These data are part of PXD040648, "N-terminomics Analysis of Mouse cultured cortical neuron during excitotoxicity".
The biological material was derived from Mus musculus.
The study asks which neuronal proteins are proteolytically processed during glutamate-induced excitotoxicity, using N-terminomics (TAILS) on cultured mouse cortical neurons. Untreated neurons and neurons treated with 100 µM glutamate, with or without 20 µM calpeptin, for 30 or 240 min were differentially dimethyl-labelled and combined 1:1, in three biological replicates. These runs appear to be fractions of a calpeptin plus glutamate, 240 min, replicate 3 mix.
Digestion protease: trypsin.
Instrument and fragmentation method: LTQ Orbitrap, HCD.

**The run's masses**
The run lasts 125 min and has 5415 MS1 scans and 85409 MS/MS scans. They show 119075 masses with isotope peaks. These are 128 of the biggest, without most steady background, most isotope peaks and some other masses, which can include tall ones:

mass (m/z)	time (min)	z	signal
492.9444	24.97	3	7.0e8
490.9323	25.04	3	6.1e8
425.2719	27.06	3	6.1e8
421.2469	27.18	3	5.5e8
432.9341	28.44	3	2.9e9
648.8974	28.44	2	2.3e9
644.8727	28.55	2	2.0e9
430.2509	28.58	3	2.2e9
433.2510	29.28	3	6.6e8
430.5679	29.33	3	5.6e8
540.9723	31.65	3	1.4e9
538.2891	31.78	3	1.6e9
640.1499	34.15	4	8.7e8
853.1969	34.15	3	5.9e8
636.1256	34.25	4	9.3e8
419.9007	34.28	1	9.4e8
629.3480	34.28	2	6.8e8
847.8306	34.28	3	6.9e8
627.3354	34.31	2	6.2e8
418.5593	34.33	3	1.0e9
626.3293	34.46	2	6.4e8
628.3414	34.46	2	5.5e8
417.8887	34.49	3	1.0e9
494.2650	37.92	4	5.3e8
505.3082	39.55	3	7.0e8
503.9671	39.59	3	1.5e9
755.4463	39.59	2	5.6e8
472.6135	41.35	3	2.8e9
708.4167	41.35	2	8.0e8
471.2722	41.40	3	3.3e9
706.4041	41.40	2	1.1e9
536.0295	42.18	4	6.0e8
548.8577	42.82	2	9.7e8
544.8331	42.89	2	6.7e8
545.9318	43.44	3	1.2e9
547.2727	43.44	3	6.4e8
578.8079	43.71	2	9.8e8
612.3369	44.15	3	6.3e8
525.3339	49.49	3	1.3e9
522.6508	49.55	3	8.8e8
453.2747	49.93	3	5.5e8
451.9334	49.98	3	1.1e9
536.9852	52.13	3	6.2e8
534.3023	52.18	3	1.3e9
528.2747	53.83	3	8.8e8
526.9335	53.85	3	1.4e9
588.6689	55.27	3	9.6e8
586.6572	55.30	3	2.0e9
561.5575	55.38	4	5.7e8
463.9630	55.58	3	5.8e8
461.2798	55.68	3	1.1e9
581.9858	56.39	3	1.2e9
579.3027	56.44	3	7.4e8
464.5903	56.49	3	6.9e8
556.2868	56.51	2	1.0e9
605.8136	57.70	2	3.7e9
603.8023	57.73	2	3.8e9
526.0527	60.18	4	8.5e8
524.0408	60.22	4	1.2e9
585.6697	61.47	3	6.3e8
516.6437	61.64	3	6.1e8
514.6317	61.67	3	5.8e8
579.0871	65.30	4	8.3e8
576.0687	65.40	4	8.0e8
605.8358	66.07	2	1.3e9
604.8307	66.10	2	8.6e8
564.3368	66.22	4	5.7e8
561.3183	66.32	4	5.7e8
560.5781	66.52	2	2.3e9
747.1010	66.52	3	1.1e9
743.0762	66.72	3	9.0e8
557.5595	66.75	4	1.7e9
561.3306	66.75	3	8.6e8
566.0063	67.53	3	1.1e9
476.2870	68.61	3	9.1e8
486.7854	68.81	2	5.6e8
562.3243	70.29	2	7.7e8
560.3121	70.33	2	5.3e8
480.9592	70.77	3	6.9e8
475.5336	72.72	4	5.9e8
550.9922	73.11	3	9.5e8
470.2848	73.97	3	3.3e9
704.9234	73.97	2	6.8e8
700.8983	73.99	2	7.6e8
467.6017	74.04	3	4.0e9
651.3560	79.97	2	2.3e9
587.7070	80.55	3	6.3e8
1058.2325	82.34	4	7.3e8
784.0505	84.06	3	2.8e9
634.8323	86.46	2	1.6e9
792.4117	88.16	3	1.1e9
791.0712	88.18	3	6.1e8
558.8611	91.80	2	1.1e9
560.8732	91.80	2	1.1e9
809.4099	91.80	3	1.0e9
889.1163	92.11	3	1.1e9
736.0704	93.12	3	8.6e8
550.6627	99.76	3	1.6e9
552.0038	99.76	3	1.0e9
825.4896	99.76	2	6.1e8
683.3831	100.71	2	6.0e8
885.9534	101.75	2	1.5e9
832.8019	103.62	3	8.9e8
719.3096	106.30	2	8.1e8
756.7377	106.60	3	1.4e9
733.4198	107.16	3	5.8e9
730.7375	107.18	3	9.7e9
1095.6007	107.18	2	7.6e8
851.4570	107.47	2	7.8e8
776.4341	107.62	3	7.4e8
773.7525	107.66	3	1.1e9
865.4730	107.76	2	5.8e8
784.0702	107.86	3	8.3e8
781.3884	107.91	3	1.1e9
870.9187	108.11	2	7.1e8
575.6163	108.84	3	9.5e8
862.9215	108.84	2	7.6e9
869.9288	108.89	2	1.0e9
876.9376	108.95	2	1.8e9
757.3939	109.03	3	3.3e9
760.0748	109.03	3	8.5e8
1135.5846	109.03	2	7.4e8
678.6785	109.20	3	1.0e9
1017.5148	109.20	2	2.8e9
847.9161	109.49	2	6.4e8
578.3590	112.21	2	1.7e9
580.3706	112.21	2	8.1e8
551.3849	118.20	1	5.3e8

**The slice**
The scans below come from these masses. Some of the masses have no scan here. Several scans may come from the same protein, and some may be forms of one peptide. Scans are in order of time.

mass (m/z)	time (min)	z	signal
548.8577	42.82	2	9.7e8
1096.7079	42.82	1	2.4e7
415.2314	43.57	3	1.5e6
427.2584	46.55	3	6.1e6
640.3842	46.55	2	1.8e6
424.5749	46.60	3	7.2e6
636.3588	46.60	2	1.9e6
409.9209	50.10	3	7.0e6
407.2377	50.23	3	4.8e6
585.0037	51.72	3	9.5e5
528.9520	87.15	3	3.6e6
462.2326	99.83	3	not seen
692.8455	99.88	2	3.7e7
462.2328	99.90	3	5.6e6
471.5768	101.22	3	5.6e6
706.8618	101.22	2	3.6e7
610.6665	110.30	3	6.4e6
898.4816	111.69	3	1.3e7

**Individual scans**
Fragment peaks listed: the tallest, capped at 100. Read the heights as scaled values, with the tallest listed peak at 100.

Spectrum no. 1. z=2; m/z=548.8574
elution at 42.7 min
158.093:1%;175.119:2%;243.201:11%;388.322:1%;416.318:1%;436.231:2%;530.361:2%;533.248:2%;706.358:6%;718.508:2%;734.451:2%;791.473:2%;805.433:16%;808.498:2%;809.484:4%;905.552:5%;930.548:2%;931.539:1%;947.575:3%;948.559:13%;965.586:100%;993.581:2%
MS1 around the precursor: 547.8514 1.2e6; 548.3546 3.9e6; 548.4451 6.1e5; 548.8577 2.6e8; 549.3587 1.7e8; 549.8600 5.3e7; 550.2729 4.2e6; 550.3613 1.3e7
ID: [+32.0564]-VK[+32.0564]VGVNGFGR
Confidence in the match: 90%
Next best: none close
Source protein: Glyceraldehyde-3-phosphate dehydrogenase (Gapdh, P16858)
Peak assignments: {"175.119": "y1", "436.231": "y4", "706.358": "y7", "805.433": "y8", "965.586": "y9", "718.508": "b7", "158.093": "y1-NH3", "533.248": "y5-NH3", "948.559": "y9-NH3", "416.318": "int(K[+32.0564]VGV)"}

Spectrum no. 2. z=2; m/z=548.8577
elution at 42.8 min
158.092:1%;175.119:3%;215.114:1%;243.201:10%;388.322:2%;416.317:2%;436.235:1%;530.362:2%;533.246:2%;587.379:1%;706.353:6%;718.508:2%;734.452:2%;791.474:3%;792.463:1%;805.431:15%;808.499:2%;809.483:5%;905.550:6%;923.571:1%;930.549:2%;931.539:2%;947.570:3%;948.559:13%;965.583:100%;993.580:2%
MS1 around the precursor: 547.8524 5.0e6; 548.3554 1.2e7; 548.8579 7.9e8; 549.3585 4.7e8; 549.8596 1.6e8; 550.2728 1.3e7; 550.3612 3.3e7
Same precursor as scan 1 and at about the same time. The peaks in common include scan 1's b7, y1, y4, y8 and y9.
ID: [+32.0564]-VK[+32.0564]VGVNGFGR
Confidence in the match: 90%
Next best: none close
Source protein: Glyceraldehyde-3-phosphate dehydrogenase (Gapdh, P16858)
Peak assignments: {"175.119": "y1", "436.235": "y4", "805.431": "y8", "965.583": "y9", "718.508": "b7", "158.092": "y1-NH3", "215.114": "y2-NH3", "533.246": "y5-NH3", "948.559": "y9-NH3", "416.317": "int(K[+32.0564]VGV)"}

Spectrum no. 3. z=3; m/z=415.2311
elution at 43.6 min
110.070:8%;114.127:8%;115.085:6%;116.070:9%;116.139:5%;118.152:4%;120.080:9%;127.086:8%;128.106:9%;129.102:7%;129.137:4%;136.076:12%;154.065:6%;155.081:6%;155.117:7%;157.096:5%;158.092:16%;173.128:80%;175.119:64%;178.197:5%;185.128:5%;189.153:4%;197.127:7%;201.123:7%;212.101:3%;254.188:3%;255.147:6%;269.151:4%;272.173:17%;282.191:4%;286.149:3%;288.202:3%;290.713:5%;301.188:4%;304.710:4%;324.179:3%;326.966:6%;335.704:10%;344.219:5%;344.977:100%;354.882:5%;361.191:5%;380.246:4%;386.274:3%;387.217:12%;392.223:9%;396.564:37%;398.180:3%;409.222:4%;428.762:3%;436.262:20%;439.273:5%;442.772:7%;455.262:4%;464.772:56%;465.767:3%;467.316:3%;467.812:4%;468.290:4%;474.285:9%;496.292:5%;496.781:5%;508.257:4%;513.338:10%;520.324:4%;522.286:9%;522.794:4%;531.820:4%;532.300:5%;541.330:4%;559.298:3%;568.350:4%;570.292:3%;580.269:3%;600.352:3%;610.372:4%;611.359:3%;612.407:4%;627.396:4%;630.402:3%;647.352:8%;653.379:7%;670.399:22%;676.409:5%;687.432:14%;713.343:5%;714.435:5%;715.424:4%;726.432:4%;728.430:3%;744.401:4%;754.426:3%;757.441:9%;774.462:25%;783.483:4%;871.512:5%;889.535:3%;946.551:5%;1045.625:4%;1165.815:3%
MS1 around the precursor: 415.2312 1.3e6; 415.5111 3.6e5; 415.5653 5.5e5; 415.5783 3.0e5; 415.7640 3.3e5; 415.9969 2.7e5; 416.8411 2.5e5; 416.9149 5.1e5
ID: TVDGPSGK[+28.0313]LWR
Confidence in the match: 90%
Next best: none close
Source protein: Glyceraldehyde-3-phosphate dehydrogenase (Gapdh, P16858)
Peak assignments: {"175.119": "y1", "474.285": "y3", "630.402": "y4", "687.432": "y5", "344.219": "y5²⁺", "774.462": "y6", "871.512": "y7", "436.262": "y7²⁺", "464.772": "y8²⁺", "522.286": "y9²⁺", "201.123": "b2", "158.092": "y1-NH3", "670.399": "y5-NH3", "335.704": "y5-NH3²⁺", "757.441": "y6-NH3", "173.128": "a2", "409.222": "prec-H2O³⁺", "301.188": "int(SGK[+28.0313])"}

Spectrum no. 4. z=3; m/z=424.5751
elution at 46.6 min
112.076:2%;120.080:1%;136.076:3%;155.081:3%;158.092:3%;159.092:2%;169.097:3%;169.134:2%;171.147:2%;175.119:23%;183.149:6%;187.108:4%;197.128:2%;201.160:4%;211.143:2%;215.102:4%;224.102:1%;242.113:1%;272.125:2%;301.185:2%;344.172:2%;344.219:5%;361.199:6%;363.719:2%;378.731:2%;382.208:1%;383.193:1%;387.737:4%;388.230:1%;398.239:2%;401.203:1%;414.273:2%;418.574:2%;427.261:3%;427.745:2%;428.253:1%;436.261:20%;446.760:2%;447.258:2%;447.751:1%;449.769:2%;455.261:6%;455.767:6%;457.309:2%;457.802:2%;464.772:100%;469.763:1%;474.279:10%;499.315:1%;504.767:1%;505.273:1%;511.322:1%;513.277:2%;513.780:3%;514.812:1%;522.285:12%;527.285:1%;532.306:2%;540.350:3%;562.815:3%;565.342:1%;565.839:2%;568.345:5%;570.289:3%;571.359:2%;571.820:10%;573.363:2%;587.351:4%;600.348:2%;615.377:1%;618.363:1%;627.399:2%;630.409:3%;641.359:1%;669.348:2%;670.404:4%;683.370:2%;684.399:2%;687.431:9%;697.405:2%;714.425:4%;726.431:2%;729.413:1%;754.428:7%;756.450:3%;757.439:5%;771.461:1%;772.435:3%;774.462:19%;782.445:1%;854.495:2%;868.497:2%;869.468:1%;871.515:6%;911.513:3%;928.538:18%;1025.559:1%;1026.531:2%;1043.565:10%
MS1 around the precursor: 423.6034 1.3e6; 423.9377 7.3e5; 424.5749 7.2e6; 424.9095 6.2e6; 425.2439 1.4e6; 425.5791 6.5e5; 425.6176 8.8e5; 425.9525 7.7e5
Relative to scan 3, this peptide measures about 28.03 Da heavier. The peaks in common include scan 3's y4, y5, y5²⁺, y6, y7, y7²⁺, y8²⁺ and y9²⁺.
ID: [+28.0313]-TVDGPSGK[+28.0313]LWR
Confidence in the match: 90%
Next best: none close
Source protein: Glyceraldehyde-3-phosphate dehydrogenase (Gapdh, P16858)
Peak assignments: {"175.119": "y1", "361.199": "y2", "474.279": "y3", "630.409": "y4", "687.431": "y5", "344.219": "y5²⁺", "774.462": "y6", "387.737": "y6²⁺", "871.515": "y7", "436.261": "y7²⁺", "928.538": "y8", "464.772": "y8²⁺", "1043.565": "y9", "522.285": "y9²⁺", "571.820": "y10²⁺", "401.203": "b4", "911.513": "b9", "158.092": "y1-NH3", "344.172": "y2-NH3", "670.404": "y5-NH3", "756.450": "y6-H2O", "757.439": "y6-NH3", "378.731": "y6-H2O²⁺", "854.495": "y7-NH3", "427.745": "y7-NH3²⁺", "455.767": "y8-H2O²⁺", "1025.559": "y9-H2O", "1026.531": "y9-NH3", "513.277": "y9-H2O²⁺", "562.815": "y10-H2O²⁺", "211.143": "b2-H2O", "383.193": "b4-H2O", "447.258": "b9-H2O²⁺", "447.751": "b9-NH3²⁺", "201.160": "a2", "418.574": "prec-H2O³⁺", "155.081": "int(GP)", "187.108": "int(VD-CO)", "215.102": "int(VD)", "224.102": "int(GPS-H2O)", "242.113": "int(GPS)", "272.125": "int(VDG)", "301.185": "int(SGK[+28.0313])", "398.239": "int(PSGK[+28.0313])", "414.273": "int(SGK[+28.0313]L)", "511.322": "int(PSGK[+28.0313]L)", "697.405": "int(PSGK[+28.0313]LW)", "159.092": "imm(W)", "513.780": "y9-H2O²⁺ 13C"}

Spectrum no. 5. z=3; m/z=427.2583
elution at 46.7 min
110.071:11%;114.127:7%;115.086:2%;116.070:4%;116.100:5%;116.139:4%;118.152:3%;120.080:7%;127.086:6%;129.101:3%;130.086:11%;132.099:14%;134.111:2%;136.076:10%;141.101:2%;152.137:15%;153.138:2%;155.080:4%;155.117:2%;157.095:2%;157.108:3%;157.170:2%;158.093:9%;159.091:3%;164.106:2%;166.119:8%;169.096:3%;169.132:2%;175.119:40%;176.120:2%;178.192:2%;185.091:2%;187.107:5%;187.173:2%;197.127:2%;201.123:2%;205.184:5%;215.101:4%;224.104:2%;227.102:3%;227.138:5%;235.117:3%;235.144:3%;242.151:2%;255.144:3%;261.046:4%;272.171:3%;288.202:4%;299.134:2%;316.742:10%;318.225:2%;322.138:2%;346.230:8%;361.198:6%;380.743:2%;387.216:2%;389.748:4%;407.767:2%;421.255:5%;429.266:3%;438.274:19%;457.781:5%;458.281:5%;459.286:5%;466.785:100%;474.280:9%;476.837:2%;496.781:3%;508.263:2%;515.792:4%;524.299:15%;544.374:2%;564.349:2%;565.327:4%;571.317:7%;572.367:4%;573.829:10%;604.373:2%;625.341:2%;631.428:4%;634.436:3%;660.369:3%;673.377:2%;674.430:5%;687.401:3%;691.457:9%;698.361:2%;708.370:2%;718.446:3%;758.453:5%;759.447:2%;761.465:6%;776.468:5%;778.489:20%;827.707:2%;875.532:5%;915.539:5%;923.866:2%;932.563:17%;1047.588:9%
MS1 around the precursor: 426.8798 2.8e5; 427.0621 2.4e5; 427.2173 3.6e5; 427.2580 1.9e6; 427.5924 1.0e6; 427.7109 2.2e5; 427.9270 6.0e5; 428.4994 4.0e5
Against scan 4, the neutral mass is about 8.05 Da heavier. Recurring here: scan 4's y1, y2 and y3.
ID: [+32.0564]-TVDGPSGK[+32.0564]LWR
Confidence in the match: 90%
Next best: none close
Source protein: Glyceraldehyde-3-phosphate dehydrogenase (Gapdh, P16858)
Peak assignments: {"175.119": "y1", "361.198": "y2", "474.280": "y3", "634.436": "y4", "691.457": "y5", "346.230": "y5²⁺", "778.489": "y6", "389.748": "y6²⁺", "875.532": "y7", "438.274": "y7²⁺", "932.563": "y8", "466.785": "y8²⁺", "1047.588": "y9", "524.299": "y9²⁺", "573.829": "y10²⁺", "134.111": "b1", "157.108": "y1-H2O", "158.093": "y1-NH3", "674.430": "y5-NH3", "761.465": "y6-NH3", "380.743": "y6-H2O²⁺", "429.266": "y7-H2O²⁺", "915.539": "y8-NH3", "457.781": "y8-H2O²⁺", "515.792": "y9-NH3²⁺", "387.216": "b4-H2O", "205.184": "a2", "421.255": "prec-H2O³⁺", "127.086": "int(GP-CO)", "155.080": "int(GP)", "157.095": "int(PS-CO)", "185.091": "int(PS)", "187.107": "int(VD-CO)", "215.101": "int(VD)", "299.134": "int(GPSG)", "159.091": "imm(W)", "458.281": "y8-H2O²⁺ 13C"}

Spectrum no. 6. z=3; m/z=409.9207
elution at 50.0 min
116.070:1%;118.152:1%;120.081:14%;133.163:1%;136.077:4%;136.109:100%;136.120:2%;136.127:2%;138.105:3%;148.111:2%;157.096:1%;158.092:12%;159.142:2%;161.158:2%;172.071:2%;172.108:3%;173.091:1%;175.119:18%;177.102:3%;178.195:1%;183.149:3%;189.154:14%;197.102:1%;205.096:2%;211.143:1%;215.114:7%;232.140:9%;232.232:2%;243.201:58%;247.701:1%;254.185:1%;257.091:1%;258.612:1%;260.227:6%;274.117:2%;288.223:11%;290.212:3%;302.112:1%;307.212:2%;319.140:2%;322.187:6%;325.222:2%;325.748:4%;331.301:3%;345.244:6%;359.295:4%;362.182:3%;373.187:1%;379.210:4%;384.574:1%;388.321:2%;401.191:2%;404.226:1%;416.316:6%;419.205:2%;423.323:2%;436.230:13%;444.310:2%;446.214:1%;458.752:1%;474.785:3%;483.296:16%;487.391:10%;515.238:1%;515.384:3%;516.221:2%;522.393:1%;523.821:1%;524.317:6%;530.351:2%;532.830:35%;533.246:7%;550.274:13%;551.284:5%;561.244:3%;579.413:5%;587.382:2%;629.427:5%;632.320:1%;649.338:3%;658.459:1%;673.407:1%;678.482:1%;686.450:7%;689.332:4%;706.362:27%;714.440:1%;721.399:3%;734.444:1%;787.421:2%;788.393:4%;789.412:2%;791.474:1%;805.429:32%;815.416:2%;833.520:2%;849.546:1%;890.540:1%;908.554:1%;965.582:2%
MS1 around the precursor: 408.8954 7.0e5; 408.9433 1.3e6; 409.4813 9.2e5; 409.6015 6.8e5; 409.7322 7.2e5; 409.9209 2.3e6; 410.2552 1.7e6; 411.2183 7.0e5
Relative to scan 2, the neutral mass is about 131.04 Da heavier. Shared peaks include scan 2's y1, y4, y8 and y9. Moved by the same mass: scan 2's b7 to 849.546 (b8 here).
ID: [+32.0564]-MVK[+32.0564]VGVNGFGR
Confidence in the match: 90%
Next best: none close
Source protein: Glyceraldehyde-3-phosphate dehydrogenase (Gapdh, P16858)
Peak assignments: {"175.119": "y1", "232.140": "y2", "379.210": "y3", "436.230": "y4", "550.274": "y5", "649.338": "y6", "706.362": "y7", "805.429": "y8", "965.582": "y9", "483.296": "y9²⁺", "532.830": "y10²⁺", "423.323": "b3", "522.393": "b4", "579.413": "b5", "290.212": "b5²⁺", "678.482": "b6", "849.546": "b8", "158.092": "y1-NH3", "215.114": "y2-NH3", "362.182": "y3-NH3", "419.205": "y4-NH3", "533.246": "y5-NH3", "632.320": "y6-NH3", "689.332": "y7-NH3", "474.785": "y9-NH3²⁺", "524.317": "y10-NH3²⁺", "136.109": "a1", "157.096": "int(VG)", "172.071": "int(NG)", "177.102": "int(GF-CO)", "205.096": "int(GF)", "232.232": "int(VK[+32.0564]-CO)", "260.227": "int(VK[+32.0564])", "319.140": "int(NGF)", "359.295": "int(VK[+32.0564]V)", "416.316": "int(VK[+32.0564]VG)", "120.081": "imm(F)"}

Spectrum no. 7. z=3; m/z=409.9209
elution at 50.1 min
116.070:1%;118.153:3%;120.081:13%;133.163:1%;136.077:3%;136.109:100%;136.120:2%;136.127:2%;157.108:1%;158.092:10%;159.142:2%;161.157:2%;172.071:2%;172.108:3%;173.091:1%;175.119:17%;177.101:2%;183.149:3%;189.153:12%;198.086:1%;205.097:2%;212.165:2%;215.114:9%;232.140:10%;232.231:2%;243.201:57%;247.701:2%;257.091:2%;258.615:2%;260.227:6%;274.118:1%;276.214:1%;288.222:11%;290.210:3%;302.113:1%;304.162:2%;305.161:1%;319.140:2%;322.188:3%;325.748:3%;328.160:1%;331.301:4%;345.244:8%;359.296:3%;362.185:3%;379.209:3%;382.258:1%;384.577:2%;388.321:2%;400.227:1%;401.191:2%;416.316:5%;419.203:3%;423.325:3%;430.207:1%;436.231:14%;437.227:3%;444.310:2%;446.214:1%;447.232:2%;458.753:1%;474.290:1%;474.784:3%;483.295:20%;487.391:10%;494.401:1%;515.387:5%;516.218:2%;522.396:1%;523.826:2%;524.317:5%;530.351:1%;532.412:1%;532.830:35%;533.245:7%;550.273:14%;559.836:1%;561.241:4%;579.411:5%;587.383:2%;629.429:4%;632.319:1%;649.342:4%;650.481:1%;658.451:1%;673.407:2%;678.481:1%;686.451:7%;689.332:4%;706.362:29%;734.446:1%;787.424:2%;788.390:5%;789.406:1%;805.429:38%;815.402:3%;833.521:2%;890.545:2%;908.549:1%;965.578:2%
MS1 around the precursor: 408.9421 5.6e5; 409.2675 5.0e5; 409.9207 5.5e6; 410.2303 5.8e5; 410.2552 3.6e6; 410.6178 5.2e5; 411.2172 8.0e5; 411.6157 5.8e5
Same precursor as scan 6 and at about the same time. Recurring here: that scan's y4, y5, y6, y7, y8, y9, y9²⁺ and y10²⁺.
ID: [+32.0564]-MVK[+32.0564]VGVNGFGR
Confidence in the match: 90%
Next best: none close
Source protein: Glyceraldehyde-3-phosphate dehydrogenase (Gapdh, P16858)
Peak assignments: {"175.119": "y1", "232.140": "y2", "379.209": "y3", "436.231": "y4", "550.273": "y5", "649.342": "y6", "706.362": "y7", "805.429": "y8", "965.578": "y9", "483.295": "y9²⁺", "532.830": "y10²⁺", "423.325": "b3", "212.165": "b3²⁺", "522.396": "b4", "579.411": "b5", "290.210": "b5²⁺", "678.481": "b6", "157.108": "y1-H2O", "158.092": "y1-NH3", "215.114": "y2-NH3", "362.185": "y3-NH3", "419.203": "y4-NH3", "533.245": "y5-NH3", "632.319": "y6-NH3", "689.332": "y7-NH3", "474.784": "y9-NH3²⁺", "524.317": "y10-NH3²⁺", "136.109": "a1", "494.401": "a4", "172.071": "int(NG)", "177.101": "int(GF-CO)", "205.097": "int(GF)", "232.231": "int(VK[+32.0564]-CO)", "260.227": "int(VK[+32.0564])", "319.140": "int(NGF)", "328.160": "int(GVNG)", "359.296": "int(VK[+32.0564]V)", "416.316": "int(VK[+32.0564]VG)", "120.081": "imm(F)"}

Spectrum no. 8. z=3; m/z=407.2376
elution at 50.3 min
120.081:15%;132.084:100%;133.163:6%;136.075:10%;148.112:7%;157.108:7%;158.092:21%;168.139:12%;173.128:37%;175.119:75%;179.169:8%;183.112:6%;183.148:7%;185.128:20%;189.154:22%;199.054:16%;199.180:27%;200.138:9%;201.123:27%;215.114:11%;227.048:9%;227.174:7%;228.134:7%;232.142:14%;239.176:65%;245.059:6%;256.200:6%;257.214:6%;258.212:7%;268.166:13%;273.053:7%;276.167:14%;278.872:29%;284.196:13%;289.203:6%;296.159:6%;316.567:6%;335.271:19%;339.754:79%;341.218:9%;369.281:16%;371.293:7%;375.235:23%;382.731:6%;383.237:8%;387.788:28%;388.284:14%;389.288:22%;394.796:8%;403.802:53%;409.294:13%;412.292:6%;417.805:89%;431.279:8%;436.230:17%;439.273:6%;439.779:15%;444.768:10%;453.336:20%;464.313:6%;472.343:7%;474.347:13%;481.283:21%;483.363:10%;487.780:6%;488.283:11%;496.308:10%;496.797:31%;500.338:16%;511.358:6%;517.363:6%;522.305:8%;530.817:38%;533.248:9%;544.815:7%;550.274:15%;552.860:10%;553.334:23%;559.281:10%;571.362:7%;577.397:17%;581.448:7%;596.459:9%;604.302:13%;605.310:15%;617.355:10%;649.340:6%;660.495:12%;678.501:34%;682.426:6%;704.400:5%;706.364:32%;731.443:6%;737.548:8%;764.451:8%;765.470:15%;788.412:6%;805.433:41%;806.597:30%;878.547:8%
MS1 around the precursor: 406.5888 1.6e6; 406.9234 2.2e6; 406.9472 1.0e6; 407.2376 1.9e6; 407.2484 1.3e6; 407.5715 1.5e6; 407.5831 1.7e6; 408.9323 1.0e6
Against scan 6, this peptide measures about 8.05 Da lighter. Recurring here: that scan's y1, y2, y4, y5, y6, y7 and y8. Shifted by that mass: scan 6's b5 to 571.362.
ID: [+28.0313]-MVK[+28.0313]VGVNGFGR
Confidence in the match: 90%
Next best: none close
Source protein: Glyceraldehyde-3-phosphate dehydrogenase (Gapdh, P16858)
Peak assignments: {"175.119": "y1", "232.142": "y2", "436.230": "y4", "550.274": "y5", "649.340": "y6", "706.364": "y7", "805.433": "y8", "481.283": "y9²⁺", "530.817": "y10²⁺", "571.362": "b5", "157.108": "y1-H2O", "158.092": "y1-NH3", "215.114": "y2-NH3", "533.248": "y5-NH3", "788.412": "y8-NH3", "522.305": "y10-NH3²⁺", "132.084": "a1", "412.292": "int(VK[+28.0313]VG)", "120.081": "imm(F)"}

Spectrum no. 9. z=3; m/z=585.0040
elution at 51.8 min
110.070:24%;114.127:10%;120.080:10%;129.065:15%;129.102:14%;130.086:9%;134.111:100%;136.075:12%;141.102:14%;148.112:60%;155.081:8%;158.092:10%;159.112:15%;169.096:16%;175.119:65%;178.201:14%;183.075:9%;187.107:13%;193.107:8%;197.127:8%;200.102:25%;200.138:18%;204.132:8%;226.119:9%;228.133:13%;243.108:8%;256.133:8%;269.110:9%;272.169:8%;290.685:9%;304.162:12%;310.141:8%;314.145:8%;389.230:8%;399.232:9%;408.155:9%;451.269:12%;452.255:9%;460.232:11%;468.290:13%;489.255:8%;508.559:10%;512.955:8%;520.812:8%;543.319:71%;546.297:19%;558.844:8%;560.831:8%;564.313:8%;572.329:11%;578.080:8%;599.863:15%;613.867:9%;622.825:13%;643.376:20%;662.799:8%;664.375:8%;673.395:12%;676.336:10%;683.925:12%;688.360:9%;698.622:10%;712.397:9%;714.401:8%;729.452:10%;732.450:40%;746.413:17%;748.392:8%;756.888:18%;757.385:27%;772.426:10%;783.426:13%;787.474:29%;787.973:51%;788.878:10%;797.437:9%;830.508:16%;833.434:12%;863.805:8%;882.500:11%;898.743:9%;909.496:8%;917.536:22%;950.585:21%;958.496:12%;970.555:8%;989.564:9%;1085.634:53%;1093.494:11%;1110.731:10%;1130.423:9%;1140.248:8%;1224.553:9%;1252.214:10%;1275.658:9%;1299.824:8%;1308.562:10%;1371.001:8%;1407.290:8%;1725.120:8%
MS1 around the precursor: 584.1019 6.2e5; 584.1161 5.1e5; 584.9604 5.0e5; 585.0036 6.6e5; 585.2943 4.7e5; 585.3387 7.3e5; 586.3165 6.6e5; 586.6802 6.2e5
ID: GAAQNIIPASTGAAK[+28.0313]AVGK
Confidence in the match: 35%
Next best: none close
Source protein: Glyceraldehyde-3-phosphate dehydrogenase (Gapdh, P16858), if the peptide is right
Peak assignments: {"204.132": "y2", "729.452": "y8", "830.508": "y9", "917.536": "y10", "1085.634": "y12", "543.319": "y12²⁺", "599.863": "y13²⁺", "129.065": "b2", "200.102": "b3", "129.102": "y1-H2O", "130.086": "y1-NH3", "187.107": "y2-NH3", "970.555": "y11-H2O", "748.392": "b8-NH3"}

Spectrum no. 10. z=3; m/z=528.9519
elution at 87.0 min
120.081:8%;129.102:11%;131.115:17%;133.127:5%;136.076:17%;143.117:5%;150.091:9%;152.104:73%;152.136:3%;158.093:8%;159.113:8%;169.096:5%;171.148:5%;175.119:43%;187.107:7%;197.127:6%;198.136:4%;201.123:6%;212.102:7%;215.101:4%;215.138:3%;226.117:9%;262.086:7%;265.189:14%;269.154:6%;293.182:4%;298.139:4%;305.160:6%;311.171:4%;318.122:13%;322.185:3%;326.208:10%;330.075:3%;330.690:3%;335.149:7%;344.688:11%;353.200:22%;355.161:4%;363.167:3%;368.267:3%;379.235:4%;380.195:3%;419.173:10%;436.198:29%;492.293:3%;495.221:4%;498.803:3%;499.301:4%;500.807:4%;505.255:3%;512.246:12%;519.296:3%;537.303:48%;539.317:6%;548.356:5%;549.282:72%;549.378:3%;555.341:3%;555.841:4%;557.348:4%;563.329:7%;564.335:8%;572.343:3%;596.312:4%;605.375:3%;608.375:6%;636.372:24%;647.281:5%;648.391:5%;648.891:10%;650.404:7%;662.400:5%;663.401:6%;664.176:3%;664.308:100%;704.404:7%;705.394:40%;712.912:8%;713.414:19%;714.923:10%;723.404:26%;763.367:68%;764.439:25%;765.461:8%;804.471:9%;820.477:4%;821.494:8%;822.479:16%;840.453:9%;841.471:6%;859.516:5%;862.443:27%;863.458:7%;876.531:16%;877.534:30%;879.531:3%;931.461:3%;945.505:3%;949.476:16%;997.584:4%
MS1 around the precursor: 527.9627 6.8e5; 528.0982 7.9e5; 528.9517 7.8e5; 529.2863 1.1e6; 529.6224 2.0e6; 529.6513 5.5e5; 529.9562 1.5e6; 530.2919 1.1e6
ID: [+28.0313]-VPTPNVSVVDLTC[+57.0215]R
Confidence in the match: 90%
Next best: none close
Source protein: Glyceraldehyde-3-phosphate dehydrogenase (Gapdh, P16858) (or a close relative)
Peak assignments: {"175.119": "y1", "335.149": "y2", "436.198": "y3", "549.282": "y4", "664.308": "y5", "862.443": "y7", "949.476": "y8", "326.208": "b3", "537.303": "b5", "636.372": "b6", "723.404": "b7", "822.479": "b8", "158.093": "y1-NH3", "318.122": "y2-NH3", "419.173": "y3-NH3", "647.281": "y5-NH3", "931.461": "y8-H2O", "519.296": "b5-H2O", "705.394": "b7-H2O", "608.375": "a6", "159.113": "int(VS-CO)", "169.096": "int(VS-H2O)", "187.107": "int(VS)", "197.127": "int(LT-H2O)", "212.102": "int(PN)", "215.101": "int(VD)", "215.138": "int(LT)", "262.086": "int(TC[+57.0215])", "311.171": "int(PNV)"}

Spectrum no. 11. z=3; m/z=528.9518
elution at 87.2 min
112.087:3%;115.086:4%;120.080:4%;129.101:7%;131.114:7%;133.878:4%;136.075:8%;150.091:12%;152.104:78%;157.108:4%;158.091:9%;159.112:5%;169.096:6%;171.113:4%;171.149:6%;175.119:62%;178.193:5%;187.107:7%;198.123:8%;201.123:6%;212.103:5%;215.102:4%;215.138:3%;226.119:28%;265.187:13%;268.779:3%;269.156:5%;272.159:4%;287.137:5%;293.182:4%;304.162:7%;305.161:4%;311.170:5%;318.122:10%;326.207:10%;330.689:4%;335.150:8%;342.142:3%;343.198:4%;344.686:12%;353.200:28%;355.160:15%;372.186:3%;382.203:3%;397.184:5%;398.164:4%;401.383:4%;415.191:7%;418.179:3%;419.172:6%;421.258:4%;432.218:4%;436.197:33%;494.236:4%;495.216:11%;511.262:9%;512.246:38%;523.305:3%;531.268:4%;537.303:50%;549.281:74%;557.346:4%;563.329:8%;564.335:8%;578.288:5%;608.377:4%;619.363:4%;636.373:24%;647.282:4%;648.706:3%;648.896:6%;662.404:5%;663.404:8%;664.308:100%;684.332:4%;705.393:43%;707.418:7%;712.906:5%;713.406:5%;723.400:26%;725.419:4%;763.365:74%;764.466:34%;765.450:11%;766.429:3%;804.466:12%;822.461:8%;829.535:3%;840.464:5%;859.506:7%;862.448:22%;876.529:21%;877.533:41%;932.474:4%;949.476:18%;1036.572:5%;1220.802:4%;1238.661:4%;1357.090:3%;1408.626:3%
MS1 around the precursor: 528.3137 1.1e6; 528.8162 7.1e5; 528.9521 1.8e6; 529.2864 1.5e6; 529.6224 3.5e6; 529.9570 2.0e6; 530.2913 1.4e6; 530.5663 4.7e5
The same precursor as scan 10 and at about the same time. Shared peaks include scan 10's b7, y1, y2, y3, y4, y5, y7 and y8.
ID: [+28.0313]-VPTPNVSVVDLTC[+57.0215]R
Confidence in the match: 90%
Next best: none close
Source protein: Glyceraldehyde-3-phosphate dehydrogenase (Gapdh, P16858) (or a close relative)
Peak assignments: {"175.119": "y1", "335.150": "y2", "436.197": "y3", "549.281": "y4", "664.308": "y5", "862.448": "y7", "949.476": "y8", "326.207": "b3", "537.303": "b5", "636.373": "b6", "723.400": "b7", "1036.572": "b10", "157.108": "y1-H2O", "158.091": "y1-NH3", "318.122": "y2-NH3", "419.172": "y3-NH3", "531.268": "y4-H2O", "647.282": "y5-NH3", "705.393": "b7-H2O", "804.466": "b8-H2O", "608.377": "a6", "159.112": "int(VS-CO)", "169.096": "int(VS-H2O)", "187.107": "int(VS)", "212.103": "int(PN)", "215.102": "int(VD)", "215.138": "int(LT)", "311.170": "int(PNV)", "112.087": "imm(R-NH3)"}

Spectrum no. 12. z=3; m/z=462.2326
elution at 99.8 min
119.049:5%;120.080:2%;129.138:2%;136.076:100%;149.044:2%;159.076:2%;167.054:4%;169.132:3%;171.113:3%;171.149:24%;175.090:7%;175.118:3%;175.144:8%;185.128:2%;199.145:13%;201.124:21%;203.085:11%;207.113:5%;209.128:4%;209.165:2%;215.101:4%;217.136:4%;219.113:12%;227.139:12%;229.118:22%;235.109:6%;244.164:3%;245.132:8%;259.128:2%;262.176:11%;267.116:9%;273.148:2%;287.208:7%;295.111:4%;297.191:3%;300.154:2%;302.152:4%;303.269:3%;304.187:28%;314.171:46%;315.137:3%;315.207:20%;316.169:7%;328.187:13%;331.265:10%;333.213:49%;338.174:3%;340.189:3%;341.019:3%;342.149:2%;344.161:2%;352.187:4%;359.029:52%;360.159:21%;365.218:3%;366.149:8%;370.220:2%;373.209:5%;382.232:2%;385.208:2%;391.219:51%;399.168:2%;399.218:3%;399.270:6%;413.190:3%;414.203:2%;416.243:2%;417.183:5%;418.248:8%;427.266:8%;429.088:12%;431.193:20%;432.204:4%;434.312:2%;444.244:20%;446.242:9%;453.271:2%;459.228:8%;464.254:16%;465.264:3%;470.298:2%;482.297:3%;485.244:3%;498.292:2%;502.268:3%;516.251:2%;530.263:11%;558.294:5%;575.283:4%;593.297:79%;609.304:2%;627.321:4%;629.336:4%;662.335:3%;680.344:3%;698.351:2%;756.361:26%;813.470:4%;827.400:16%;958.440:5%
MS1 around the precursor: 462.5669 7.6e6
ID: VVDLMAYMASK[+14.0157]E[+14.0157]
Confidence in the match: 90%
Next best: none close
Source protein: Glyceraldehyde-3-phosphate dehydrogenase (Gapdh, P16858)
Peak assignments: {"304.187": "y2", "391.219": "y3", "593.297": "y5", "756.361": "y6", "827.400": "y7", "414.203": "y7²⁺", "958.440": "y8", "199.145": "b2", "314.171": "b3", "558.294": "b5", "629.336": "b6", "373.209": "y3-H2O", "444.244": "y4-H2O", "575.283": "y5-H2O", "171.149": "a2", "159.076": "int(AS)", "175.090": "int(MA-CO)", "201.124": "int(DL-CO)", "203.085": "int(MA)", "207.113": "int(AY-CO)", "215.101": "int(VD)", "217.136": "int(LM-CO)", "229.118": "int(DL)", "235.109": "int(AY)", "245.132": "int(LM)", "267.116": "int(YM-CO)", "295.111": "int(YM)", "316.169": "int(LMA)", "328.187": "int(VDL)", "360.159": "int(DLM)", "366.149": "int(MAY)", "431.193": "int(DLMA)", "459.228": "int(VDLM)", "136.076": "imm(Y)"}

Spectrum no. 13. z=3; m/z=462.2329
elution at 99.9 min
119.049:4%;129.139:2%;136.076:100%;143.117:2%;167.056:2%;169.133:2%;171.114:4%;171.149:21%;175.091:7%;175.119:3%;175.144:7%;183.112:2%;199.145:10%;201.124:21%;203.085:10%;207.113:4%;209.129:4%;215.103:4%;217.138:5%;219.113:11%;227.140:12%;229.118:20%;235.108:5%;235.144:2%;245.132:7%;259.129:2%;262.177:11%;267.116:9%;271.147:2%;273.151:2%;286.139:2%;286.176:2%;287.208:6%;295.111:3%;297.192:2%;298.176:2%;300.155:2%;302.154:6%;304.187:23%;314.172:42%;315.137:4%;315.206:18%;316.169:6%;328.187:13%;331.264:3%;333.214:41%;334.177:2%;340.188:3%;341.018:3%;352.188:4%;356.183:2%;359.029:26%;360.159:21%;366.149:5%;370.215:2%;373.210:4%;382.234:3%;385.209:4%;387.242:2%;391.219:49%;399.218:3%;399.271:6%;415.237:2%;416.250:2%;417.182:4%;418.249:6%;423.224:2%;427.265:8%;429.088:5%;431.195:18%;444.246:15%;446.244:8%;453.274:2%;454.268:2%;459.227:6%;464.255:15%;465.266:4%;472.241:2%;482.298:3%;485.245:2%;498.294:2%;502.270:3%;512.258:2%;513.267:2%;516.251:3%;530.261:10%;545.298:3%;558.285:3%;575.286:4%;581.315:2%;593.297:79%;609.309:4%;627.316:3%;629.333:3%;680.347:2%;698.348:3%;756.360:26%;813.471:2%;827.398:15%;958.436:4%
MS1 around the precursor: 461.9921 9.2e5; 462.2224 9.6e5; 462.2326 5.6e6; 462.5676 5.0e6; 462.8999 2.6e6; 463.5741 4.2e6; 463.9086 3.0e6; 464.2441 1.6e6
The same precursor as scan 12 and at about the same time. A modification may sit on another residue here, which would move the fragments between the two sites. Shared peaks include scan 12's b3, b6, y2, y3, y5, y6, y7 and y8.
ID: VVDLMAYMASK[+28.0313]E
Confidence in the match: 85%
Next best: none close
Source protein: Glyceraldehyde-3-phosphate dehydrogenase (Gapdh, P16858)
Peak assignments: {"304.187": "y2", "391.219": "y3", "593.297": "y5", "756.360": "y6", "827.398": "y7", "958.436": "y8", "199.145": "b2", "314.172": "b3", "629.333": "b6", "373.210": "y3-H2O", "444.246": "y4-H2O", "575.286": "y5-H2O", "171.149": "a2", "286.176": "a3", "175.091": "int(MA-CO)", "201.124": "int(DL-CO)", "203.085": "int(MA)", "207.113": "int(AY-CO)", "215.103": "int(VD)", "217.138": "int(LM-CO)", "229.118": "int(DL)", "235.108": "int(AY)", "245.132": "int(LM)", "267.116": "int(YM-CO)", "295.111": "int(YM)", "316.169": "int(LMA)", "328.187": "int(VDL)", "360.159": "int(DLM)", "366.149": "int(MAY)", "431.195": "int(DLMA)", "446.244": "int(MASK[+28.0313])", "459.227": "int(VDLM)", "136.076": "imm(Y)"}

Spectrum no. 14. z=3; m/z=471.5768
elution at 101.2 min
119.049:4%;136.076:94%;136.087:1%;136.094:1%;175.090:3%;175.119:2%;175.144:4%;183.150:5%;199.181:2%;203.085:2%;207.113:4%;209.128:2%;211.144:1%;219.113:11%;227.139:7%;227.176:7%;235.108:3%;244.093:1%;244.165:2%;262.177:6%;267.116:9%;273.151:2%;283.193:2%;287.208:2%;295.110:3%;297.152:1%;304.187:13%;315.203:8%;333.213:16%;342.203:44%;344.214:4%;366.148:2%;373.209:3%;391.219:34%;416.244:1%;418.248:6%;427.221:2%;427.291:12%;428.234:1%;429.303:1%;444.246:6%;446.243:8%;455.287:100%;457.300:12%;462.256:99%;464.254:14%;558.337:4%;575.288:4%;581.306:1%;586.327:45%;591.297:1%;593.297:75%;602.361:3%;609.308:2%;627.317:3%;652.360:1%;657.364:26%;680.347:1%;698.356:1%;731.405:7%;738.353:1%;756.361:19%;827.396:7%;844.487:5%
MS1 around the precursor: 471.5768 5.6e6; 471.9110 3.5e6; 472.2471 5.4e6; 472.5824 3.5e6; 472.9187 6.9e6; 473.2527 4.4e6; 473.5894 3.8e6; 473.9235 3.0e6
Compared with scan 13, the neutral mass is about 28.03 Da heavier. Shared peaks include scan 13's y2, y3, y5, y6 and y7. Moved by the same mass: scan 13's b2 to 227.176, b3 to 342.203, b6 to 657.364.
ID: [+28.0313]-VVDLMAYMASK[+28.0313]E
Confidence in the match: 90%
Next best: none close
Source protein: Glyceraldehyde-3-phosphate dehydrogenase (Gapdh, P16858)
Peak assignments: {"304.187": "y2", "391.219": "y3", "462.256": "y4", "593.297": "y5", "297.152": "y5²⁺", "756.361": "y6", "827.396": "y7", "227.176": "b2", "342.203": "b3", "455.287": "b4", "586.327": "b5", "657.364": "b6", "373.209": "y3-H2O", "444.246": "y4-H2O", "575.288": "y5-H2O", "738.353": "y6-H2O", "199.181": "a2", "427.291": "a4", "175.090": "int(MA-CO)", "203.085": "int(MA)", "207.113": "int(AY-CO)", "235.108": "int(AY)", "244.165": "int(SK[+28.0313])", "267.116": "int(YM-CO)", "295.110": "int(YM)", "315.203": "int(ASK[+28.0313])", "366.148": "int(MAY)", "446.243": "int(MASK[+28.0313])", "136.076": "imm(Y)"}

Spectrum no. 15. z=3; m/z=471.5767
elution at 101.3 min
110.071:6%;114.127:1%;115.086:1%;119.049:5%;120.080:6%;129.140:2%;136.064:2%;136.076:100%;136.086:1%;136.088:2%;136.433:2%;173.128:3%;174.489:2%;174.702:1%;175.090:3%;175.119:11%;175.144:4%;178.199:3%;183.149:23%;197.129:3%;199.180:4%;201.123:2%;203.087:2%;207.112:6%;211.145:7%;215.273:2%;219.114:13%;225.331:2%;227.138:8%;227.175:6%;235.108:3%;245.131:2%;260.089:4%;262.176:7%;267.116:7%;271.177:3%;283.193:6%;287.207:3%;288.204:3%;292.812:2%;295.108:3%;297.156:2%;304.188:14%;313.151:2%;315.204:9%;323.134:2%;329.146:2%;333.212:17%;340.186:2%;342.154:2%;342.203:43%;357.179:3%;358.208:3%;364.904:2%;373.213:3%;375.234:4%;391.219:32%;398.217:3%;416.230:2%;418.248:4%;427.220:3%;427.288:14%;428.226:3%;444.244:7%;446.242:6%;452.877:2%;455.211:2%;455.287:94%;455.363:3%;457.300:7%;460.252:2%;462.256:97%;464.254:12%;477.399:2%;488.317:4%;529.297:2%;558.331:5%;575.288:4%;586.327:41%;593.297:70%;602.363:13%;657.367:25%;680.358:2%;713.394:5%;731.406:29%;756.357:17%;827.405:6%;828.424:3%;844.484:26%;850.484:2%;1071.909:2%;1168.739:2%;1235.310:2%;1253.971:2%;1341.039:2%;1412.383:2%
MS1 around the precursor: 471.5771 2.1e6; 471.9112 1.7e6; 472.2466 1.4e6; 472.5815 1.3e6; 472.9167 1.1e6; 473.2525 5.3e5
The same precursor as scan 14 and at about the same time. Recurring here: that scan's b6, y2, y3, y4, y5, y5²⁺, y6 and y7.
ID: [+28.0313]-VVDLMAYMASK[+28.0313]E
Confidence in the match: 90%
Next best: none close
Source protein: Glyceraldehyde-3-phosphate dehydrogenase (Gapdh, P16858)
Peak assignments: {"304.188": "y2", "391.219": "y3", "462.256": "y4", "593.297": "y5", "297.156": "y5²⁺", "756.357": "y6", "827.405": "y7", "227.175": "b2", "342.203": "b3", "455.287": "b4", "586.327": "b5", "657.367": "b6", "373.213": "y3-H2O", "444.244": "y4-H2O", "575.288": "y5-H2O", "199.180": "a2", "558.331": "a5", "175.090": "int(MA-CO)", "203.087": "int(MA)", "207.112": "int(AY-CO)", "235.108": "int(AY)", "245.131": "int(LM)", "315.204": "int(ASK[+28.0313])", "446.242": "int(MASK[+28.0313])", "136.076": "imm(Y)"}

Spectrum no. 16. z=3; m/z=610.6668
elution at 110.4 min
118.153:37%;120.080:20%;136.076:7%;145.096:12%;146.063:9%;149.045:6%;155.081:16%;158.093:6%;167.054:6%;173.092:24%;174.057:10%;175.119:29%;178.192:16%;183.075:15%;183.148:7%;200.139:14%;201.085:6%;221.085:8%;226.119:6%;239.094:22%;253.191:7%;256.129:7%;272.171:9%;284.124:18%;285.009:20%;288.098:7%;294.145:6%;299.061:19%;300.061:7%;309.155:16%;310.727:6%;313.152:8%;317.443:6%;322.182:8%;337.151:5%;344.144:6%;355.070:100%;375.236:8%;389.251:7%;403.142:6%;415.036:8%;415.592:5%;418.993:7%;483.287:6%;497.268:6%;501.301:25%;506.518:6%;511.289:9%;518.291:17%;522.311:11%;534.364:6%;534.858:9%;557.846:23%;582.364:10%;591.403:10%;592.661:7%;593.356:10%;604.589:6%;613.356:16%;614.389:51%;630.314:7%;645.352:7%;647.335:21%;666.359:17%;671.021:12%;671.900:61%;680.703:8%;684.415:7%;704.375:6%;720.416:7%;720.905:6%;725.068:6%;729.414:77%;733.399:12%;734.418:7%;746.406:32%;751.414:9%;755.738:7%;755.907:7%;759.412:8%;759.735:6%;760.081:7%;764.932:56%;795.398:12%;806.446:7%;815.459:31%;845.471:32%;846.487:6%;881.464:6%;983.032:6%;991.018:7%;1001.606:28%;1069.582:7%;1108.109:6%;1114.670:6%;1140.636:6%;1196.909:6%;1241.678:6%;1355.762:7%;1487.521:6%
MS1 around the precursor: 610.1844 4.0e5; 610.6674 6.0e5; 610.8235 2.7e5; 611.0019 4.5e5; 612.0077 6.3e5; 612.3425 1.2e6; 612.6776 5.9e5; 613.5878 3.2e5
ID: EATADDLIK[+28.0313]VVEELTR
Confidence in the match: 90%
Next best: none close
Source protein: DNA damage-binding protein 1 (Ddb1, Q3U1J4)
Peak assignments: {"175.119": "y1", "389.251": "y3", "518.291": "y4", "647.335": "y5", "746.406": "y6", "845.471": "y7", "1001.606": "y8", "501.301": "y8²⁺", "1114.670": "y9", "557.846": "y9²⁺", "614.389": "y10²⁺", "671.900": "y11²⁺", "729.414": "y12²⁺", "764.932": "y13²⁺", "815.459": "y14²⁺", "201.085": "b2", "158.093": "y1-NH3", "630.314": "y5-NH3", "720.416": "y12-H2O²⁺", "720.905": "y12-NH3²⁺", "806.446": "y14-H2O²⁺", "183.075": "b2-H2O", "284.124": "b3-H2O", "173.092": "a2", "344.144": "int(DDL)"}

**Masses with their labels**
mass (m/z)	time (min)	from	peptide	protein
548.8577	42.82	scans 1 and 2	[+32.0564]-VK[+32.0564]VGVNGFGR	Gapdh
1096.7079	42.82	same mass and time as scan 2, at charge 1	[+32.0564]-VK[+32.0564]VGVNGFGR	Gapdh
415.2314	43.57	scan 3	TVDGPSGK[+28.0313]LWR	Gapdh
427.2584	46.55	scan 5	[+32.0564]-TVDGPSGK[+32.0564]LWR	Gapdh
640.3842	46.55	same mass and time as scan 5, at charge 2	[+32.0564]-TVDGPSGK[+32.0564]LWR	Gapdh
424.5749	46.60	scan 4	[+28.0313]-TVDGPSGK[+28.0313]LWR	Gapdh
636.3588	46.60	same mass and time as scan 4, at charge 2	[+28.0313]-TVDGPSGK[+28.0313]LWR	Gapdh
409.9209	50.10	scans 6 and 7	[+32.0564]-MVK[+32.0564]VGVNGFGR	Gapdh
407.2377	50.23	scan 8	[+28.0313]-MVK[+28.0313]VGVNGFGR	Gapdh
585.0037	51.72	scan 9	GAAQNIIPASTGAAK[+28.0313]AVGK (only a guess)	Gapdh, if the peptide is right
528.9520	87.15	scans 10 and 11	[+28.0313]-VPTPNVSVVDLTC[+57.0215]R	Gapdh (or a close relative)
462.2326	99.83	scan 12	VVDLMAYMASK[+14.0157]E[+14.0157]	Gapdh
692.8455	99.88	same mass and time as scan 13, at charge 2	VVDLMAYMASK[+28.0313]E	Gapdh
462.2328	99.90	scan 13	VVDLMAYMASK[+28.0313]E	Gapdh
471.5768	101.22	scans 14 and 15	[+28.0313]-VVDLMAYMASK[+28.0313]E	Gapdh
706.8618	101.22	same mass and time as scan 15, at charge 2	[+28.0313]-VVDLMAYMASK[+28.0313]E	Gapdh
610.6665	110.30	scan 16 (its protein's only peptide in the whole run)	EATADDLIK[+28.0313]VVEELTR	Ddb1 (rests on one peptide)
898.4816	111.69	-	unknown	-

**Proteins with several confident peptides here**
- Scans 1, 2, 3, 4, 5, 6, 7, 8, 10, 11, 12, 13, 14 and 15: 5 peptides of Glyceraldehyde-3-phosphate dehydrogenase (Gapdh, P16858). These scans cover residues 1-11, 185-195, 233-246 and 322-333 of its 333 residues. 1 of the peptides could also come from a close relative. Scan 9 may belong here too.